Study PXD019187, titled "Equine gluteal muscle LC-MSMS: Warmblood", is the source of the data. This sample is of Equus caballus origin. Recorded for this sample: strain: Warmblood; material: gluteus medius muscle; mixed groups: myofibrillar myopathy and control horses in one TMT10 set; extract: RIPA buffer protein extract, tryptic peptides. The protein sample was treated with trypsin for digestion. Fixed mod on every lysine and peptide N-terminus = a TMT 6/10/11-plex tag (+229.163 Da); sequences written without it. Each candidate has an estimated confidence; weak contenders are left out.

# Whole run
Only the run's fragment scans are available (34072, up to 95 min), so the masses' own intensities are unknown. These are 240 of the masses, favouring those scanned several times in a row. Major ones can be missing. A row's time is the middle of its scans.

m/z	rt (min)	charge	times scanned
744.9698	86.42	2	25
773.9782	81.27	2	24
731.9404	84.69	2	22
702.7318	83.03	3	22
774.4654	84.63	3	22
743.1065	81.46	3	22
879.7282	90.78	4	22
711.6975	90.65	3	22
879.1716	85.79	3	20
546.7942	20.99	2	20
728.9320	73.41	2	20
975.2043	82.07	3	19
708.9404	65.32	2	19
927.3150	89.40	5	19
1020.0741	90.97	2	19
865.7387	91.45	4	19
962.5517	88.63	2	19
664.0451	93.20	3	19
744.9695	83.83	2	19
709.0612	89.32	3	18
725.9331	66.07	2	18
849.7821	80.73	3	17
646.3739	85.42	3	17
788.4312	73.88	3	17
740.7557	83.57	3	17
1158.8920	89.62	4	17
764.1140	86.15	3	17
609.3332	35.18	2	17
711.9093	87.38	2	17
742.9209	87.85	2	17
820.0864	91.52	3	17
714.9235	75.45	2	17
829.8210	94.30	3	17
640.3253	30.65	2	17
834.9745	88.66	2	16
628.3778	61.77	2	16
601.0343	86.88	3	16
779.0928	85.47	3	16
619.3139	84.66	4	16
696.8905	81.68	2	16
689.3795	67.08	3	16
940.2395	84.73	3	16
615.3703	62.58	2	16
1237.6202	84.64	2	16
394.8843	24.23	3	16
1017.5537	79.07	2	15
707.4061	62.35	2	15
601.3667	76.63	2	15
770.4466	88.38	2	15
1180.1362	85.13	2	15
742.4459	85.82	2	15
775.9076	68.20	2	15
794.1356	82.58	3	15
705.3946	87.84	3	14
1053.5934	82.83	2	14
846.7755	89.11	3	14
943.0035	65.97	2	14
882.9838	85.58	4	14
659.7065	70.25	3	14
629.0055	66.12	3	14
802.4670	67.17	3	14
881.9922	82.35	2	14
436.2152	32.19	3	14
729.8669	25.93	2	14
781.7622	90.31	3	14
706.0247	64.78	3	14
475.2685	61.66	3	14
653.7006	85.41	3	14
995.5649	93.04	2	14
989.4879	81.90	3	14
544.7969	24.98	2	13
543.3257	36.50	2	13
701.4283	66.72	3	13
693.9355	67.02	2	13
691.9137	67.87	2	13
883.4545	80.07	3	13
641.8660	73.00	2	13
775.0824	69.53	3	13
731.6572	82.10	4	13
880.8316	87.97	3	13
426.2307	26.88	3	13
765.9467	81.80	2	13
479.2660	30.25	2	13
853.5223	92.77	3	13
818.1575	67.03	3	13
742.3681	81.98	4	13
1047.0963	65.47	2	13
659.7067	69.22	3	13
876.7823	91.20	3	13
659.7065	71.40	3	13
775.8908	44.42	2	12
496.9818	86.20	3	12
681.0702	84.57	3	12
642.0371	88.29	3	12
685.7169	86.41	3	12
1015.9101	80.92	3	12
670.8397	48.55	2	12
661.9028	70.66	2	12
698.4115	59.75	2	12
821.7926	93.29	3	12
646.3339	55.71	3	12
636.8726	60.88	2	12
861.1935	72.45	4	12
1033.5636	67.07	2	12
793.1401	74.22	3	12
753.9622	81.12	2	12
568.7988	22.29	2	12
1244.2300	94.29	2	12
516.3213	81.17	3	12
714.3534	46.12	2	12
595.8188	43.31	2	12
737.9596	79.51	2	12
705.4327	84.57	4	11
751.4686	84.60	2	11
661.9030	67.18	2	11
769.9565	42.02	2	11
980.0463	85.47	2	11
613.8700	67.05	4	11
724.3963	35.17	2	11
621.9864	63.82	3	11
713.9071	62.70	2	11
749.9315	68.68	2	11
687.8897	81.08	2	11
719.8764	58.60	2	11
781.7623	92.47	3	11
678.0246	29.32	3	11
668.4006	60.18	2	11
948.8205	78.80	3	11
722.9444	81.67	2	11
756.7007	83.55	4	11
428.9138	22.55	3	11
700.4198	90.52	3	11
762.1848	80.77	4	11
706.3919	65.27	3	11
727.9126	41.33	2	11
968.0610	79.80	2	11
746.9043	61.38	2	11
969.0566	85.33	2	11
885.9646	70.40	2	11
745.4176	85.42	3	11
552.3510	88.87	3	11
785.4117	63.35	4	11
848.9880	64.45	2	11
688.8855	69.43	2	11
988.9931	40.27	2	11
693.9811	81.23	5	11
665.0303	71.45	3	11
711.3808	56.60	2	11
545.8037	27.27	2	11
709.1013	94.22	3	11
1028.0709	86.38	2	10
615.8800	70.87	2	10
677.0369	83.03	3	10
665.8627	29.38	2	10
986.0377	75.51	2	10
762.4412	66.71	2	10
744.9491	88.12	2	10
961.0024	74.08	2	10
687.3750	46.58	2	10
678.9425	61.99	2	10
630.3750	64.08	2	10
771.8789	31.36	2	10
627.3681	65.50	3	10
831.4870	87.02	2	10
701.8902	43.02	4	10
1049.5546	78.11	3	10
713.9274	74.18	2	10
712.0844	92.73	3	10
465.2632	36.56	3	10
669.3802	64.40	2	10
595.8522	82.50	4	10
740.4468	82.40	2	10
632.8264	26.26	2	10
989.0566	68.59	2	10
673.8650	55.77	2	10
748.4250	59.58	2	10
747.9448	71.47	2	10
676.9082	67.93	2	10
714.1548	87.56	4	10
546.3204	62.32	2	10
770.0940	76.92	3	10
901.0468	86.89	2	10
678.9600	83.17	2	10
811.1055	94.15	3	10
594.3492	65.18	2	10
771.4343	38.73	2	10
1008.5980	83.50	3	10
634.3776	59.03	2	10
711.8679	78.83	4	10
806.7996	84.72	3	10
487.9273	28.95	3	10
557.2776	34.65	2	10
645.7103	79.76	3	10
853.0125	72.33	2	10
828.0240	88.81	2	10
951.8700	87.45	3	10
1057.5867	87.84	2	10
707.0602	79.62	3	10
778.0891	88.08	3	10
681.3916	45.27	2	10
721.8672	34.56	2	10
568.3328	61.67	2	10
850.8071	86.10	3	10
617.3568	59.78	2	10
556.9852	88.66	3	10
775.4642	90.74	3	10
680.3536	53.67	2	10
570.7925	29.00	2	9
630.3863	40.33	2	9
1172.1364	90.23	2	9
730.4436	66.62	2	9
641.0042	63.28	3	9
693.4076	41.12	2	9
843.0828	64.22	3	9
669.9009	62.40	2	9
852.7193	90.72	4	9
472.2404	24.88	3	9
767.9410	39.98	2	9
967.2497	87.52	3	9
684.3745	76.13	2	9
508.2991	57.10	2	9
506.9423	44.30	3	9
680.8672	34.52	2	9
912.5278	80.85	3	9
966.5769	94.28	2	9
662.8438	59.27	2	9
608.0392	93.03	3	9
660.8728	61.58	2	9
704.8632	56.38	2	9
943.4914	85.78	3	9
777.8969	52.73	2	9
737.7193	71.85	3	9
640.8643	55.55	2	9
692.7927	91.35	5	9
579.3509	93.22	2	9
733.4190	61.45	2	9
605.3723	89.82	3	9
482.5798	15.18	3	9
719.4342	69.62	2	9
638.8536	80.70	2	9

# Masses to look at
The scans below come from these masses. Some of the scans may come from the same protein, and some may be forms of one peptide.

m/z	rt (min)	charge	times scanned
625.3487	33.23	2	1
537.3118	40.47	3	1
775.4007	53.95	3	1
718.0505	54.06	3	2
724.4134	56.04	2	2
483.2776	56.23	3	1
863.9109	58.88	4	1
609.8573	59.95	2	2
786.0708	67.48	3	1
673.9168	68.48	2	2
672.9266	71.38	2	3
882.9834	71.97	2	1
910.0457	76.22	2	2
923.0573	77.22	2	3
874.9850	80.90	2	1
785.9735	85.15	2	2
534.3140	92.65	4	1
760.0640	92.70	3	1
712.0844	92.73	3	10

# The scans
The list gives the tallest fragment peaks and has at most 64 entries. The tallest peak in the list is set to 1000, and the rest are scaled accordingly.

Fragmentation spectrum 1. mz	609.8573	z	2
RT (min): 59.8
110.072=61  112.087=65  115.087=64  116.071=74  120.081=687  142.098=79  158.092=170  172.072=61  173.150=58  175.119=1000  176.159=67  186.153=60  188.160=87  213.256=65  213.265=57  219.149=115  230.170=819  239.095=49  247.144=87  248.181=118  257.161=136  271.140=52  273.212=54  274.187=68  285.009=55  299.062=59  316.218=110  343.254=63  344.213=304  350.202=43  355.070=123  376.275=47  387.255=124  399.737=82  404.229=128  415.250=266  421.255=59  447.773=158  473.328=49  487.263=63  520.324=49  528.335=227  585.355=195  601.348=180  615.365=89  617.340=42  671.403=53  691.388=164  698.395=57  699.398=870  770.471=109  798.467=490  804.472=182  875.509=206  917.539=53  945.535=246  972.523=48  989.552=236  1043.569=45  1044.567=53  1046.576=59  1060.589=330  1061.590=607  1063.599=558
Candidate sequences:
- NALGNVFVR, near certain
From: Enoyl-CoA hydratase domain containing 2 (ECHDC2, F7ALV9)
Fragment ions:
immonium R-NH3 112.087
immonium F 120.081
y1-NH3 158.092
internal GN 172.072
y1 175.119
internal VF-CO 219.149
tag ion 230.170
internal VF 247.144
y2-NH3 257.161
internal GNV 271.140
y2 274.187
a1 316.218
b1 344.213
a2 387.255
y3-NH3 404.229
b2 415.250
y3 421.255
y4 520.324
b3 528.335
b4 585.355
prec-NH3(2+) 601.348
y5-NH3 617.340
a5 671.403
y6 691.388
b5 699.398
a6 770.471
b6 798.467
y7 804.472
y8 875.509
a7 917.539
b7 945.535

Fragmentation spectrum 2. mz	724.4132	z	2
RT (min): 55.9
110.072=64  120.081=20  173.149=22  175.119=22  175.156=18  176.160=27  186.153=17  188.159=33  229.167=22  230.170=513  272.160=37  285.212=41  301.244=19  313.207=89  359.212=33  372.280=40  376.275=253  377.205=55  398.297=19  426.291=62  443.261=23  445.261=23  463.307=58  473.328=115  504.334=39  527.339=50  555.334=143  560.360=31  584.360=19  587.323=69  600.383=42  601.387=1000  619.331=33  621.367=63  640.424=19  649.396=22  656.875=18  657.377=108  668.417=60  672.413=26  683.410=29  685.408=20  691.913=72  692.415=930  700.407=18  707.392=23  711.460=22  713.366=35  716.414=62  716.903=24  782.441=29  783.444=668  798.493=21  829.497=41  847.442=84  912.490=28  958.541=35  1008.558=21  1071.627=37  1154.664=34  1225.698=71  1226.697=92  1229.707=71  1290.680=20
Candidate sequences:
- M(+15.99)LELDPQK, near certain
From: Acetyl-CoA acetyltransferase, mitochondrial (ACAT1, F7CE45)
Fragment ions:
tag ion 230.170
y1 376.275
b1 377.205
b2-CH4SO 426.291
y2 504.334
b3-CH4SO 555.334
y3-NH3 584.360
y3 601.387
b3 619.331
b4-CH4SO 668.417
prec-CH4SO(2+) 692.415
y4 716.414
b5-CH4SO 783.444
y5 829.497
b5 847.442
y6 958.541
b7-CH4SO 1008.558
y7 1071.627

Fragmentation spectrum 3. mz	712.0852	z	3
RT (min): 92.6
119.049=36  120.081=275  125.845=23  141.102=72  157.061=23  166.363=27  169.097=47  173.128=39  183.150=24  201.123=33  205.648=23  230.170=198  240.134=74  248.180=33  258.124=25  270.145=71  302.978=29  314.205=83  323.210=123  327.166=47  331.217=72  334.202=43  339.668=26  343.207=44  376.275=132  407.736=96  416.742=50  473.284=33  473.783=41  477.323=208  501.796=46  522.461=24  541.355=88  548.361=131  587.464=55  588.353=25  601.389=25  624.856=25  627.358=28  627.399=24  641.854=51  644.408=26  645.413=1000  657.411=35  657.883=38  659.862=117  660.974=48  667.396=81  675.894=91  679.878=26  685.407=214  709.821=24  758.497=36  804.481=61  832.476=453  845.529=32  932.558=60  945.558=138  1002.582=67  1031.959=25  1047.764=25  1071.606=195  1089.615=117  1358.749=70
Candidate sequences:
- TPIGSFLGSLSSLPATK, near certain
From: Acetyl-CoA acetyltransferase, mitochondrial (ACAT1, F7CE45)
Fragment ions:
immonium F 120.081
internal PA-CO 141.102
internal PA 169.097
internal SL-CO 173.128
internal SL 201.123
tag ion 230.170
internal PAT 270.145
y4-H2O(2+) 314.205
y4(2+) 323.210
b1 331.217
y1 376.275
y2 477.323
b3 541.355
y3 548.361
y4-H2O 627.399
y4 645.413
a5 657.411
b5-H2O 667.396
b5 685.407
y5 758.497
a6 804.481
b6 832.476
y6 845.529
y7 932.558
b7 945.558
b8 1002.582
b9-H2O 1071.606
b9 1089.615
b12-H2O 1358.749

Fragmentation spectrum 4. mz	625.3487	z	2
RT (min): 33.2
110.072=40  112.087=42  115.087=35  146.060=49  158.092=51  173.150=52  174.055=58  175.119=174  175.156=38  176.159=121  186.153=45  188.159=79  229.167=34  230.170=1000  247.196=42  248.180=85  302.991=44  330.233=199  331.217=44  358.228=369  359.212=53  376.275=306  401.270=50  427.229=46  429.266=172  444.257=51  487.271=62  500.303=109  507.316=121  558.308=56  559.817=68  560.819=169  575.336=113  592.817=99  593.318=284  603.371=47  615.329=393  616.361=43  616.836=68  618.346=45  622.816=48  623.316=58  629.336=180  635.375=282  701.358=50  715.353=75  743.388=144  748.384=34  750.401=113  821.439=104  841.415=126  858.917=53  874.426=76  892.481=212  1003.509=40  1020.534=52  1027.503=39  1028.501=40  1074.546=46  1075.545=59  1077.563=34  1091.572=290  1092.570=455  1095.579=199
Candidate sequences:
- QAADQMK, near certain
From: Radixin (RDX, A0A3Q2HBH2)
Fragment ions:
tag ion 230.170
a1 330.233
b1 358.228
y1 376.275
a2 401.270
b2 429.266
b3 500.303
y2 507.316
b4 615.329
prec-NH3(2+) 616.836
y3-NH3 618.346
y3 635.375
b5 743.388
y4 750.401
y5 821.439
b6 874.426
y6 892.481

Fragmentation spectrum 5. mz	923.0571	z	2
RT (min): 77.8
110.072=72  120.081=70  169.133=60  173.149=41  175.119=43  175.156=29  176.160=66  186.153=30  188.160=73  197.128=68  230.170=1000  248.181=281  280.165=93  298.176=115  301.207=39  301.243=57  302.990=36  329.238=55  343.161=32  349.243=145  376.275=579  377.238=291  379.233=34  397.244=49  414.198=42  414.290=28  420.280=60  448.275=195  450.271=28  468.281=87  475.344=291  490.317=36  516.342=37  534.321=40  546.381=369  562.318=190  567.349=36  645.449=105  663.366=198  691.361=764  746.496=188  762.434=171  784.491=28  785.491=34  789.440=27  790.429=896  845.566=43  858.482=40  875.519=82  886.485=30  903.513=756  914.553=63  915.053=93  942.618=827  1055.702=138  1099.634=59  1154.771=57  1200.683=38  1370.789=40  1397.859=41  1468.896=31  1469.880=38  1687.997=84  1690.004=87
Candidate sequences:
- FANEVIPVTVAVK, near certain
From: Acetyl-CoA acetyltransferase, mitochondrial (ACAT1, F7CE45)
Fragment ions:
immonium F 120.081
internal PV-CO 169.133
internal PV 197.128
tag ion 230.170
internal PVT-H2O 280.165
internal PVT 298.176
internal NEV 343.161
a1 349.243
y1 376.275
b1 377.238
internal PVTV 397.244
internal ANEV 414.198
a2 420.280
b2 448.275
internal PVTVA 468.281
y2 475.344
a3 534.321
y3 546.381
b3 562.318
internal PVTVAV 567.349
y4 645.449
a4 663.366
b4 691.361
y5 746.496
a5 762.434
b5 790.429
y6 845.566
a6 875.519
b6-NH3 886.485
b6 903.513
prec-NH3(2+) 914.553
prec-NH3(2+) iso1 915.053
y7 942.618
y8 1055.702
b8 1099.634
y9 1154.771
b9 1200.683
b11 1370.789
y11 1397.859
y12 1468.896

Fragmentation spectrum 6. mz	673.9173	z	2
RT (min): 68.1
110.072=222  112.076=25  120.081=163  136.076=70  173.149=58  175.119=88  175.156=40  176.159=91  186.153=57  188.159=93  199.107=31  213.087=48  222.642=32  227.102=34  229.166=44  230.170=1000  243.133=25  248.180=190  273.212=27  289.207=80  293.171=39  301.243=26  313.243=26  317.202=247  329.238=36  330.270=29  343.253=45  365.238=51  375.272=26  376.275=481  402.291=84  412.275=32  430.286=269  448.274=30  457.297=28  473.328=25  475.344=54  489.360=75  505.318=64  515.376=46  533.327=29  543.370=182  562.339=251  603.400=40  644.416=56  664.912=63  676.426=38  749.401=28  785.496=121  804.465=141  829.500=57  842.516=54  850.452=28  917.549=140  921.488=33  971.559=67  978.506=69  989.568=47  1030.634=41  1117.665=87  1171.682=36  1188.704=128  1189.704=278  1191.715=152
Candidate sequences:
- SLLELGEK, near certain
From: Spectrin alpha chain, non-erythrocytic 1 (SPTAN1, A0A3Q2LB26)
Fragment ions:
tag ion 230.170
a1 289.207
b1 317.202
y1 376.275
a2 402.291
b2-H2O 412.275
b2 430.286
y2 505.318
a3 515.376
b3 543.370
y3 562.339
prec-H2O(2+) 664.912
b5 785.496
y5 804.465
b6 842.516
y6 917.549
b7 971.559
y7 1030.634

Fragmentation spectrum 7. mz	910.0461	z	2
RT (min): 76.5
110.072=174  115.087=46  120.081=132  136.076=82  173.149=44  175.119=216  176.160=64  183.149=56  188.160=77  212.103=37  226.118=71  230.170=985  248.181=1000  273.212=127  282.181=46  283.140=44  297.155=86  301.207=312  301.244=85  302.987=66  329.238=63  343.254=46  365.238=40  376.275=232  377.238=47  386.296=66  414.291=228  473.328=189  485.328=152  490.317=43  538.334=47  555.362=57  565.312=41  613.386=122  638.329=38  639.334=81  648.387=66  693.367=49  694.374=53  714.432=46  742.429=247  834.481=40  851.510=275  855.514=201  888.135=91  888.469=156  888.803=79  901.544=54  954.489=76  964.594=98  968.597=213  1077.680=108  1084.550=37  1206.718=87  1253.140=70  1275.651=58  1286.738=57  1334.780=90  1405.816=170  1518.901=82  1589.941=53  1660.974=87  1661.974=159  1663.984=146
Candidate sequences:
- ALAQEILPQAPIAVR, near certain
From: Enoyl-CoA hydratase domain containing 2 (ECHDC2, F7ALV9)
Fragment ions:
y1 175.119
tag ion 230.170
a1 273.212
internal API 282.181
internal PQA 297.155
b1 301.207
a2 386.296
b2 414.291
b3 485.328
y5-NH3 538.334
y5 555.362
b4 613.386
a5 714.432
b5 742.429
y8-NH3 834.481
y8 851.510
b6 855.514
prec-NH3(2+) 901.544
y9 964.594
b7 968.597
y10 1077.680
y11 1206.718
y12 1334.780
y13 1405.816
y14 1518.901

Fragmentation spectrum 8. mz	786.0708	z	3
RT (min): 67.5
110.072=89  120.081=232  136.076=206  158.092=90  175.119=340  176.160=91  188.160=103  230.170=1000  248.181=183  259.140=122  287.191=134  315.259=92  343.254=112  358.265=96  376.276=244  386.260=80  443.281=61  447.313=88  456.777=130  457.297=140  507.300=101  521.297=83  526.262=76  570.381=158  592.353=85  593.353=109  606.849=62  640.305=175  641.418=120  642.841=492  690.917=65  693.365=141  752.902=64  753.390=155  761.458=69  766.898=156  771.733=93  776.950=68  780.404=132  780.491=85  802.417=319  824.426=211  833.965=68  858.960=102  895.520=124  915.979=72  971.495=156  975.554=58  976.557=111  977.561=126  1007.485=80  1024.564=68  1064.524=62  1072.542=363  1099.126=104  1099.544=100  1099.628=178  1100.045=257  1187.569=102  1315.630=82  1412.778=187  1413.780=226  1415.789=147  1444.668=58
Candidate sequences:
- LNIARDEQDTFAINSYTR, near certain
From: Acetyl-CoA acetyltransferase, mitochondrial (ACAT1, F7CE45)
Fragment ions:
immonium F 120.081
immonium Y 136.076
y1-NH3 158.092
y1 175.119
tag ion 230.170
y2-NH3 259.140
a1 315.259
b1 343.254
b6(2+) 456.777
b2 457.297
b7(2+) 521.297
y4 526.262
b3 570.381
y5 640.305
b4 641.418
b9(2+) 642.841
b10(2+) 693.365
y6 753.390
b11(2+) 766.898
prec-NH3(3+) 780.404
b5-NH3 780.491
b12(2+) 802.417
y7 824.426
b13(2+) 858.960
b6-NH3 895.520
b14(2+) 915.979
y8 971.495
y17(2+) 1007.485
b7-NH3 1024.564
y9 1072.542
y10 1187.569
y11 1315.630
y12 1444.668

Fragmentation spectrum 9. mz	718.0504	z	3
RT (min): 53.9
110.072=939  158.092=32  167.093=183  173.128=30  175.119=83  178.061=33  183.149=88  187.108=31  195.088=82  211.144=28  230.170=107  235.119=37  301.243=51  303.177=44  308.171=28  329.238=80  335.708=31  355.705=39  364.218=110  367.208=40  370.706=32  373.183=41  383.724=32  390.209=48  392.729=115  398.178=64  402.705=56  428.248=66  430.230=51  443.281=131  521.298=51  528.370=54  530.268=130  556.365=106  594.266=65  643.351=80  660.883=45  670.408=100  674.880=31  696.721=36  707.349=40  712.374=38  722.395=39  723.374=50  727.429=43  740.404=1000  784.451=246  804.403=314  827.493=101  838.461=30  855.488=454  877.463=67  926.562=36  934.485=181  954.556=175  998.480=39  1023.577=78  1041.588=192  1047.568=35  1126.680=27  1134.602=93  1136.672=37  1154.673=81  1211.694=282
Candidate sequences:
- VNINGGAVSLGHPIGM(+15.99)SGAR, near certain
From: Acetyl-CoA acetyltransferase, mitochondrial (ACAT1, F7CE45)
Fragment ions:
immonium H 110.072
y1-NH3 158.092
internal GH-CO 167.093
y1 175.119
internal PI-CO 183.149
internal VS 187.108
internal GH 195.088
internal PI 211.144
tag ion 230.170
internal HP 235.119
a1 301.243
y3 303.177
internal LGH 308.171
b1 329.238
y8-CH4SO(2+) 370.706
y4-NH3 373.183
y4 390.209
y8(2+) 402.705
b2 443.281
a3 528.370
y6-CH4SO 530.268
b3 556.365
y6 594.266
y7-CH4SO 643.351
b4 670.408
b12(2+) 674.880
prec-CH4SO(3+) 696.721
y7 707.349
prec-NH3(3+) 712.374
b5 727.429
y8-CH4SO 740.404
b6 784.451
y8 804.403
a7 827.493
b7-NH3 838.461
b7 855.488
y9-CH4SO 877.463
a8 926.562
y10-CH4SO 934.485
b8 954.556
y10 998.480
b9-H2O 1023.577
b9 1041.588
y11-CH4SO 1047.568
a10 1126.680
y12-CH4SO 1134.602
b10-H2O 1136.672
b10 1154.673
b11 1211.694

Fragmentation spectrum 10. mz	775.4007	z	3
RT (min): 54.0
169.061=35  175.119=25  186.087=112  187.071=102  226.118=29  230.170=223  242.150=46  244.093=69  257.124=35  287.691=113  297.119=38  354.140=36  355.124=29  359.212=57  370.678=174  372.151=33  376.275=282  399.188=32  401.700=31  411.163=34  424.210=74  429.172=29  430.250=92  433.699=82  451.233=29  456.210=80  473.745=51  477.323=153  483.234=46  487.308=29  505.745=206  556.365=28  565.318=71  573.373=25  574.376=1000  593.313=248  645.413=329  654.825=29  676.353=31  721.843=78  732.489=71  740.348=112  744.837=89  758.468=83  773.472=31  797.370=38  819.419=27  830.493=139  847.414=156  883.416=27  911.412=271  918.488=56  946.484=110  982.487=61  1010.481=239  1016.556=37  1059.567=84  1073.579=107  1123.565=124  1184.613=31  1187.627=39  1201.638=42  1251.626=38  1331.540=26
Candidate sequences:
- EAYM(+15.99)GNVLQGGEGQAPTK, near certain
From: Acetyl-CoA acetyltransferase, mitochondrial (ACAT1, F7CE45)
Fragment ions:
internal GE-H2O 169.061
internal QG 186.087
internal GE 187.071
tag ion 230.170
internal LQ 242.150
internal GGE 244.093
internal GQA 257.124
y3(2+) 287.691
b1 359.212
internal QGGE 372.151
y1 376.275
b2 430.250
y2 477.323
y3-H2O 556.365
a3 565.318
y3 574.376
b3 593.313
y4 645.413
b4-CH4SO 676.353
b4 740.348
y5 773.472
b5 797.370
y6 830.493
b6-CH4SO 847.414
a6 883.416
b6 911.412
b7-CH4SO 946.484
a7 982.487
b7 1010.481
y8 1016.556
b8-CH4SO 1059.567
y9 1073.579
b8 1123.565
y10-NH3 1184.613
b9-CH4SO 1187.627
y10 1201.638
b9 1251.626

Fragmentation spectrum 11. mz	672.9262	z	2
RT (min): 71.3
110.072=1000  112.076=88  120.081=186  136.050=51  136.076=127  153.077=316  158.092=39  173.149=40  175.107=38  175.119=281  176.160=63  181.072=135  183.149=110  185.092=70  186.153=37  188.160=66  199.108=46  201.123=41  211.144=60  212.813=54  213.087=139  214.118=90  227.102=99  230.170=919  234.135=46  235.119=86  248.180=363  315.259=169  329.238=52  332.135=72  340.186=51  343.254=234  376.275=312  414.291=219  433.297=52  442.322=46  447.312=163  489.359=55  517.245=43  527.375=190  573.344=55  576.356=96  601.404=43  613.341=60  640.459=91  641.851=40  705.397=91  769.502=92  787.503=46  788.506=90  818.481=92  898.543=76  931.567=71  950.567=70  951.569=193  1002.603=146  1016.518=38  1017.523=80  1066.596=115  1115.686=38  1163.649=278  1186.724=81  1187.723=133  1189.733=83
Candidate sequences:
- IALLEEAK, near certain
From: Radixin (RDX, A0A3Q2HBH2)
Fragment ions:
tag ion 230.170
a1 315.259
b1 343.254
y1 376.275
b2 414.291
y2 447.312
b3 527.375
y3 576.356
b4 640.459
y4 705.397
b5 769.502
y5 818.481
b6 898.543
y6 931.567
b7-H2O 951.569
y7 1002.603

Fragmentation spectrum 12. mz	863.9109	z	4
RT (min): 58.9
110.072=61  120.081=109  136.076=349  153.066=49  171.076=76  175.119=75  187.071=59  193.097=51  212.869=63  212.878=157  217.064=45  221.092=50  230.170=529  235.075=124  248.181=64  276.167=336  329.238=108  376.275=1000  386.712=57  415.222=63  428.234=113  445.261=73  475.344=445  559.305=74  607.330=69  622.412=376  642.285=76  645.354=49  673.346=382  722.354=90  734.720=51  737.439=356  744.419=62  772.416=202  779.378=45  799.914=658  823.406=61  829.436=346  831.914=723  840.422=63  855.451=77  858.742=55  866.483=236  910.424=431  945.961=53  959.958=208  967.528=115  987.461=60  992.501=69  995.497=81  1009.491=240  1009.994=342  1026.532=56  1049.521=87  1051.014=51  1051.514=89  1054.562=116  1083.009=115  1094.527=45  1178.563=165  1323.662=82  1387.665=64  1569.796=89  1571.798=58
Candidate sequences:
- SQGGNVGYGEPSDRADVVM(+15.99)SM(+15.99)STEDFVK, near certain
From: Hydroxysteroid dehydrogenase-like protein 2 (HSDL2, A0A3Q2HJX2)
Fragment ions:
immonium F 120.081
immonium Y 136.076
internal GE 187.071
internal GY-CO 193.097
internal M(+15.99)S-H2O 217.064
internal GY 221.092
tag ion 230.170
internal M(+15.99)S 235.075
y1 376.275
b2-NH3 428.234
b2 445.261
y2 475.344
b4 559.305
y3 622.412
internal PSDRAD 642.285
a5 645.354
b5 673.346
y4 737.439
a6 744.419
b6 772.416
b7 829.436
y5 866.483
b16(2+) 910.424
b17(2+) 959.958
y6 967.528
b8 992.501
b18(2+) 1009.491
b18(2+) iso1 1009.994
b9 1049.521
y7 1054.562
b19(2+) 1083.009
b10 1178.563
y12-CH4SO 1569.796

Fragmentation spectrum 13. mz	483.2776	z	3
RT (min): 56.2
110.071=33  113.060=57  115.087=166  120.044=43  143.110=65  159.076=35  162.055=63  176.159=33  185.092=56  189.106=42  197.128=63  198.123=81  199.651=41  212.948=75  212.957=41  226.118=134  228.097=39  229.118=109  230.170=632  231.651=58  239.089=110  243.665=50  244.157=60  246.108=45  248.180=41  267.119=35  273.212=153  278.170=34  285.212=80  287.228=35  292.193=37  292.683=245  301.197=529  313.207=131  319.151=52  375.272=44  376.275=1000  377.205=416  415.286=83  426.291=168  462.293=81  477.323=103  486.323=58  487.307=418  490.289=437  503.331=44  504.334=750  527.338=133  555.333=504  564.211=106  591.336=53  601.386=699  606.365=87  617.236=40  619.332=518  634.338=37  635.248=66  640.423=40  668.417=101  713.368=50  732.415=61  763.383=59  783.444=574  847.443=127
Same neutral mass as scan 2, in a different charge state and at about the same time. Recurring here: scan 2's b1, b3, b5, y1, y2 and y3.
Candidate sequences:
- M(+15.99)LELDPQK, near certain
From: Acetyl-CoA acetyltransferase, mitochondrial (ACAT1, F7CE45)
Fragment ions:
internal PQ-CO 198.123
internal PQ 226.118
internal LD 229.118
tag ion 230.170
y2-NH3(2+) 244.157
y3-NH3(2+) 292.683
y3(2+) 301.197
y1 376.275
b1 377.205
b2-CH4SO 426.291
a2 462.293
y2-H2O 486.323
y2-NH3 487.307
b2 490.289
y2 504.334
b3-CH4SO 555.333
a3 591.336
y3 601.386
b3 619.332
b4-CH4SO 668.417
b4 732.415
b5-CH4SO 783.444
b5 847.443

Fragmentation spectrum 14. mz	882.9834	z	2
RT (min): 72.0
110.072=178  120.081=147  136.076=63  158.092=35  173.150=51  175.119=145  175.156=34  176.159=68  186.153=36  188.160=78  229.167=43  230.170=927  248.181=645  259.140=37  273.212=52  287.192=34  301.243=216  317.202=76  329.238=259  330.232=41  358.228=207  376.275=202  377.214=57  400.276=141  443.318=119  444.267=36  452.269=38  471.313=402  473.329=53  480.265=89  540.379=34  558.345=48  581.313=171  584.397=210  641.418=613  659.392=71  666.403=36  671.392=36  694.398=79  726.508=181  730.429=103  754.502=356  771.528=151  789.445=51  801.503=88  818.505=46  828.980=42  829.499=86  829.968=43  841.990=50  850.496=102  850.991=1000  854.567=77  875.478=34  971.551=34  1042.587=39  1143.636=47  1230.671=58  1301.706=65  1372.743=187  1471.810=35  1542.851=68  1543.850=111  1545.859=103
Candidate sequences:
- VAASTAVM(+15.99)GLIETTR, near certain
From: Enoyl-CoA hydratase domain containing 2 (ECHDC2, F7ALV9)
Fragment ions:
y1-NH3 158.092
y1 175.119
tag ion 230.170
y2-NH3 259.140
a1 301.243
b1 329.238
y3 377.214
b2 400.276
a3 443.318
b3 471.313
b4 558.345
b5 659.392
b6 730.429
y7 789.445
a7 801.503
b7 829.499
prec-CH4SO(2+) 850.991
y9-CH4SO 971.551
y10-CH4SO 1042.587
y11-CH4SO 1143.636
y12-CH4SO 1230.671
y13-CH4SO 1301.706
y14-CH4SO 1372.743
b13-H2O 1471.810

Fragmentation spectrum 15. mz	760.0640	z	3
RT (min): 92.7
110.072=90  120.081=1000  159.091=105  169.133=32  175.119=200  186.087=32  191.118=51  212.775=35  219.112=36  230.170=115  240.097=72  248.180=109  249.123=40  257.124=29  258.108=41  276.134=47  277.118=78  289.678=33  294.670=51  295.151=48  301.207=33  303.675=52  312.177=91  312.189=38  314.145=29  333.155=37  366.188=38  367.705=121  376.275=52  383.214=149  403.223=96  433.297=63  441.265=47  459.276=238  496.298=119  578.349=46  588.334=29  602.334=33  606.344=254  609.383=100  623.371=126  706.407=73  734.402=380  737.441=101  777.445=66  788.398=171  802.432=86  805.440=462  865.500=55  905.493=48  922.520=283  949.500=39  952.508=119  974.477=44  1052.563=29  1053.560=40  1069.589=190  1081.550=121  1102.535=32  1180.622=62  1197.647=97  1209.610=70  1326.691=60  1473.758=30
Candidate sequences:
- AGTFQAFEQFGQQLLAHR, near certain
From: Spectrin alpha chain, non-erythrocytic 1 (SPTAN1, A0A3Q2LB26)
Fragment ions:
immonium H 110.072
immonium F 120.081
y1 175.119
internal GQ 186.087
internal AF-CO 191.118
internal AF 219.112
tag ion 230.170
internal EQ-H2O 240.097
internal TF 249.123
internal QQ 257.124
internal EQ 258.108
internal FQ 276.134
internal FE 277.118
y2-NH3 295.151
b1 301.207
y2 312.177
internal GQQ 314.145
internal QFG 333.155
y3-NH3 366.188
y3 383.214
b3-H2O 441.265
b3 459.276
y4 496.298
a4 578.349
b4-H2O 588.334
b4 606.344
y5 609.383
a5 706.407
b5 734.402
y6 737.441
a6 777.445
b6 805.440
y7 865.500
y8-NH3 905.493
y8 922.520
b7 952.508
a8 1053.560
y9 1069.589
b8 1081.550
y10-NH3 1180.622
y10 1197.647
b9 1209.610
y11 1326.691
y12 1473.758

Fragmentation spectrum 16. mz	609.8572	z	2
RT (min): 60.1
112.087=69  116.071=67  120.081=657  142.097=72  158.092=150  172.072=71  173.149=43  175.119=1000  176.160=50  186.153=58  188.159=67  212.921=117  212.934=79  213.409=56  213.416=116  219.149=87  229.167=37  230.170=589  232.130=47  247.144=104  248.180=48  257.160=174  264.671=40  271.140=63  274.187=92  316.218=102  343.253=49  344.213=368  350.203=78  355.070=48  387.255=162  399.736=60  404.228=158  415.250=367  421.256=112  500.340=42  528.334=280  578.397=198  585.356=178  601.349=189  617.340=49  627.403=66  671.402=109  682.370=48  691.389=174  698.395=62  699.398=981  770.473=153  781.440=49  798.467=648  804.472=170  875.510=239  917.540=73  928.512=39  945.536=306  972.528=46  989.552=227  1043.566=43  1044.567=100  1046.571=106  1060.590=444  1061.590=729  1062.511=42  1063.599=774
The same precursor as scan 1 and at about the same time. Recurring here: scan 1's b6, b7, y1, y2, y3, y6, y7 and y8.
Candidate sequences:
- NALGNVFVR, near certain
From: Enoyl-CoA hydratase domain containing 2 (ECHDC2, F7ALV9)
Fragment ions:
immonium R-NH3 112.087
immonium F 120.081
y1-NH3 158.092
internal GN 172.072
y1 175.119
internal VF-CO 219.149
tag ion 230.170
internal VF 247.144
y2-NH3 257.160
internal GNV 271.140
y2 274.187
a1 316.218
b1 344.213
a2 387.255
y3-NH3 404.228
b2 415.250
y3 421.256
a3 500.340
b3 528.334
b4 585.356
prec-NH3(2+) 601.349
y5-NH3 617.340
a5 671.402
b5-NH3 682.370
y6 691.389
b5 699.398
a6 770.473
b6-NH3 781.440
b6 798.467
y7 804.472
y8 875.510
a7 917.540
b7-NH3 928.512
b7 945.536

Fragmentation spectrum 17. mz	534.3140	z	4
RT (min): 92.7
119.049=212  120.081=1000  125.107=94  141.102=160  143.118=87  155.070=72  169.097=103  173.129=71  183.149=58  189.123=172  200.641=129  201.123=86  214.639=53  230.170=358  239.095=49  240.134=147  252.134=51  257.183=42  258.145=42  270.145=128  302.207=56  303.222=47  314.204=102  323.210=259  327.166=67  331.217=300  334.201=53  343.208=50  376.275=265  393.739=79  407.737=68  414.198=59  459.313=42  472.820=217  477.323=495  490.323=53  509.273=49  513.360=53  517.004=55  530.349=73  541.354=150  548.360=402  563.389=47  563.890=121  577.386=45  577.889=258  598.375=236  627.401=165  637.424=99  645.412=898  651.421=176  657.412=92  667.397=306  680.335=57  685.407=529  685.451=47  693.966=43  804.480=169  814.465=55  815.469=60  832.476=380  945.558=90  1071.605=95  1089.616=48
The same neutral mass as scan 3, in a different charge state and at about the same time. Shared peaks include scan 3's b6, b7, b9, y1, y2, y3, y4 and y4(2+).
Candidate sequences:
- TPIGSFLGSLSSLPATK, near certain
From: Acetyl-CoA acetyltransferase, mitochondrial (ACAT1, F7CE45)
Fragment ions:
immonium F 120.081
internal PA-CO 141.102
internal PA 169.097
internal SL-CO 173.129
internal SL 201.123
tag ion 230.170
internal IGS-H2O 240.134
internal PAT-H2O 252.134
internal IGS 258.145
internal PAT 270.145
a1 303.222
y4-H2O(2+) 314.204
y4(2+) 323.210
b1 331.217
y1 376.275
y2-H2O 459.313
y2 477.323
a3 513.360
y3-H2O 530.349
b3 541.354
y3 548.360
b4 598.375
y4-H2O 627.401
y4 645.412
a5 657.412
b5-H2O 667.397
b5 685.407
a6 804.480
b6-H2O 814.465
b6 832.476
b7 945.558
b9-H2O 1071.605
b9 1089.616

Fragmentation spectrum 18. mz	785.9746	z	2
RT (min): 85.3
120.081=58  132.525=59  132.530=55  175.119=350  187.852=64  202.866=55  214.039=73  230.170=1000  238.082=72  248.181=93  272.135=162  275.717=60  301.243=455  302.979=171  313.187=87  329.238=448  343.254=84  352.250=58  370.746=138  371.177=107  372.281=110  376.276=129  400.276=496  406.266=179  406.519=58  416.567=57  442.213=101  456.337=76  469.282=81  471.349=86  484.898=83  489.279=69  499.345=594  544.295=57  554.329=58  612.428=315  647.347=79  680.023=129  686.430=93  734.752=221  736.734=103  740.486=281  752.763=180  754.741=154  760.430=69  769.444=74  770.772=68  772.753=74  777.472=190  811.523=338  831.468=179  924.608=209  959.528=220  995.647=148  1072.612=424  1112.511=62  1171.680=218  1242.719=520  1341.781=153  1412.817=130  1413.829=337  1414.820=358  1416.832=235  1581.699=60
Candidate sequences:
- VAVLQALASTVNR, near certain
From: Small ribosomal subunit protein mS39 (PTCD3, F6W365)
Fragment ions:
y1 175.119
tag ion 230.170
y2-NH3 272.135
a1 301.243
internal LQA 313.187
b1 329.238
a2 372.281
b2 400.276
a3 471.349
y4 489.279
b3 499.345
b4 612.428
y6 647.347
b5 740.486
y7 760.430
prec-NH3(2+) 777.472
b6 811.523
y8 831.468
b7 924.608
y9 959.528
b8 995.647
y10 1072.612
y11 1171.680
y12 1242.719

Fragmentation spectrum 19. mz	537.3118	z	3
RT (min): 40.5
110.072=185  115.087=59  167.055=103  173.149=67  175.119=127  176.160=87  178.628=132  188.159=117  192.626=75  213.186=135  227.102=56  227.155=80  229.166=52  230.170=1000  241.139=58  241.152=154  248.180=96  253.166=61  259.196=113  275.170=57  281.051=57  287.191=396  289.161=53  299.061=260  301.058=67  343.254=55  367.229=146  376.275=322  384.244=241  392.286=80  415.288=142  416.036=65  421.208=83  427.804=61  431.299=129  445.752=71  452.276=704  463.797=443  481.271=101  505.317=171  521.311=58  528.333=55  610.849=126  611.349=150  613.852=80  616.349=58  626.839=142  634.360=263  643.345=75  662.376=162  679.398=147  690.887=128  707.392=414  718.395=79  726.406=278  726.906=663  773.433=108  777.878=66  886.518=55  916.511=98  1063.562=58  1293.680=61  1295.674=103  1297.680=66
Candidate sequences:
- GPPPELREEK, near certain
From: Hydroxysteroid dehydrogenase-like protein 2 (HSDL2, A0A3Q2HJX2)
Fragment ions:
tag ion 230.170
y2(2+) 253.166
a1 259.196
b1 287.191
y1 376.275
b2 384.244
internal PPPE 421.208
y5(2+) 452.276
y2 505.317
y8(2+) 613.852
y3-H2O 616.349
y3 634.360
y9(2+) 662.376
a5 679.398
b5 707.392
y4-NH3 773.433
y5-NH3 886.518

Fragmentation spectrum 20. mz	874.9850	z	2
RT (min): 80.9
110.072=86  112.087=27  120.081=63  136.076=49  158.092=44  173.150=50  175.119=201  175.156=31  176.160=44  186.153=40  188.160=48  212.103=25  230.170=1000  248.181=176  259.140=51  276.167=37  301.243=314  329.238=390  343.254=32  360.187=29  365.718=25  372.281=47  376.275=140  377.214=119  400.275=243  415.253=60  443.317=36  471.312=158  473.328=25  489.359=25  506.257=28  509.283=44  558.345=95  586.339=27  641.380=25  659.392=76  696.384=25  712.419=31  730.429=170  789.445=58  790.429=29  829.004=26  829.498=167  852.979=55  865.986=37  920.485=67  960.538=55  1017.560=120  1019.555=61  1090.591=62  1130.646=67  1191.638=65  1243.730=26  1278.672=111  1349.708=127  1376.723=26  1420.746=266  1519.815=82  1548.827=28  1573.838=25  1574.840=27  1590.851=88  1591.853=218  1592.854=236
Compared with scan 14, this peptide measures about 16.00 Da lighter. Shared peaks include scan 14's b3, b4, b5, b6, b7, y1, y3 and y7.
Candidate sequences:
- VAASTAVMGLIETTR, near certain
From: Enoyl-CoA hydratase domain containing 2 (ECHDC2, F7ALV9)
Fragment ions:
immonium R-NH3 112.087
y1-NH3 158.092
y1 175.119
tag ion 230.170
y2-NH3 259.140
y2 276.167
a1 301.243
b1 329.238
y3-NH3 360.187
a2 372.281
y3 377.214
b2 400.275
a3 443.317
b3 471.312
y4 506.257
b4 558.345
b5-H2O 641.380
b5 659.392
b6-H2O 712.419
b6 730.429
y7 789.445
b7 829.498
prec-H2O(2+) 865.986
y8 920.485
b8 960.538
b9 1017.560
y9 1019.555
y10 1090.591
b10 1130.646
y11 1191.638
b11 1243.730
y12 1278.672
y13 1349.708
y14 1420.746

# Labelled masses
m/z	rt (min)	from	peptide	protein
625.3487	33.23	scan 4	QAADQMK	RDX
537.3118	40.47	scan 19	GPPPELREEK	HSDL2
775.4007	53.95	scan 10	EAYM(+15.99)GNVLQGGEGQAPTK	ACAT1
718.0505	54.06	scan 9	VNINGGAVSLGHPIGM(+15.99)SGAR	ACAT1
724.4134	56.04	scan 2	M(+15.99)LELDPQK	ACAT1
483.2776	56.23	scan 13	M(+15.99)LELDPQK	ACAT1
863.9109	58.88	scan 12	SQGGNVGYGEPSDRADVVM(+15.99)SM(+15.99)STEDFVK	HSDL2
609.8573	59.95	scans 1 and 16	NALGNVFVR	ECHDC2
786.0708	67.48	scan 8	LNIARDEQDTFAINSYTR	ACAT1
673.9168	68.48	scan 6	SLLELGEK	SPTAN1
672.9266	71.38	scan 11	IALLEEAK	RDX
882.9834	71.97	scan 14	VAASTAVM(+15.99)GLIETTR	ECHDC2
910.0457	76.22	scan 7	ALAQEILPQAPIAVR	ECHDC2
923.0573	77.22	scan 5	FANEVIPVTVAVK	ACAT1
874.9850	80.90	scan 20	VAASTAVMGLIETTR	ECHDC2
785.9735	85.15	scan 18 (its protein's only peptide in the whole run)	VAVLQALASTVNR	PTCD3 (rests on one peptide)
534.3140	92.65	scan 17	TPIGSFLGSLSSLPATK	ACAT1
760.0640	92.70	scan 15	AGTFQAFEQFGQQLLAHR	SPTAN1
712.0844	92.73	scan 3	TPIGSFLGSLSSLPATK	ACAT1

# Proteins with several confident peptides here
- Scans 1, 7, 14, 16 and 20: 3 peptides of Enoyl-CoA hydratase domain containing 2 (ECHDC2, F7ALV9). These scans cover residues 58-66, 155-169 and 230-244 of its 304 residues.
- Scans 2, 3, 5, 8, 9, 10, 13 and 17: 6 peptides of Acetyl-CoA acetyltransferase, mitochondrial (ACAT1, F7CE45). These scans cover residues 50-66, 88-105, 204-221, 231-243 and 366-393 of its 427 residues.
- Scans 4 and 11: 2 peptides of Radixin (RDX, A0A3Q2HBH2). These scans cover residues 406-412 and 428-435 of its 625 residues.
- Scans 6 and 15: 2 peptides of Spectrin alpha chain, non-erythrocytic 1 (SPTAN1, A0A3Q2LB26). These scans cover residues 1075-1082 and 1392-1409 of its 2498 residues.
- Scans 12 and 19: 2 peptides of Hydroxysteroid dehydrogenase-like protein 2 (HSDL2, A0A3Q2HJX2). These scans cover residues 298-307 and 360-387 of its 427 residues.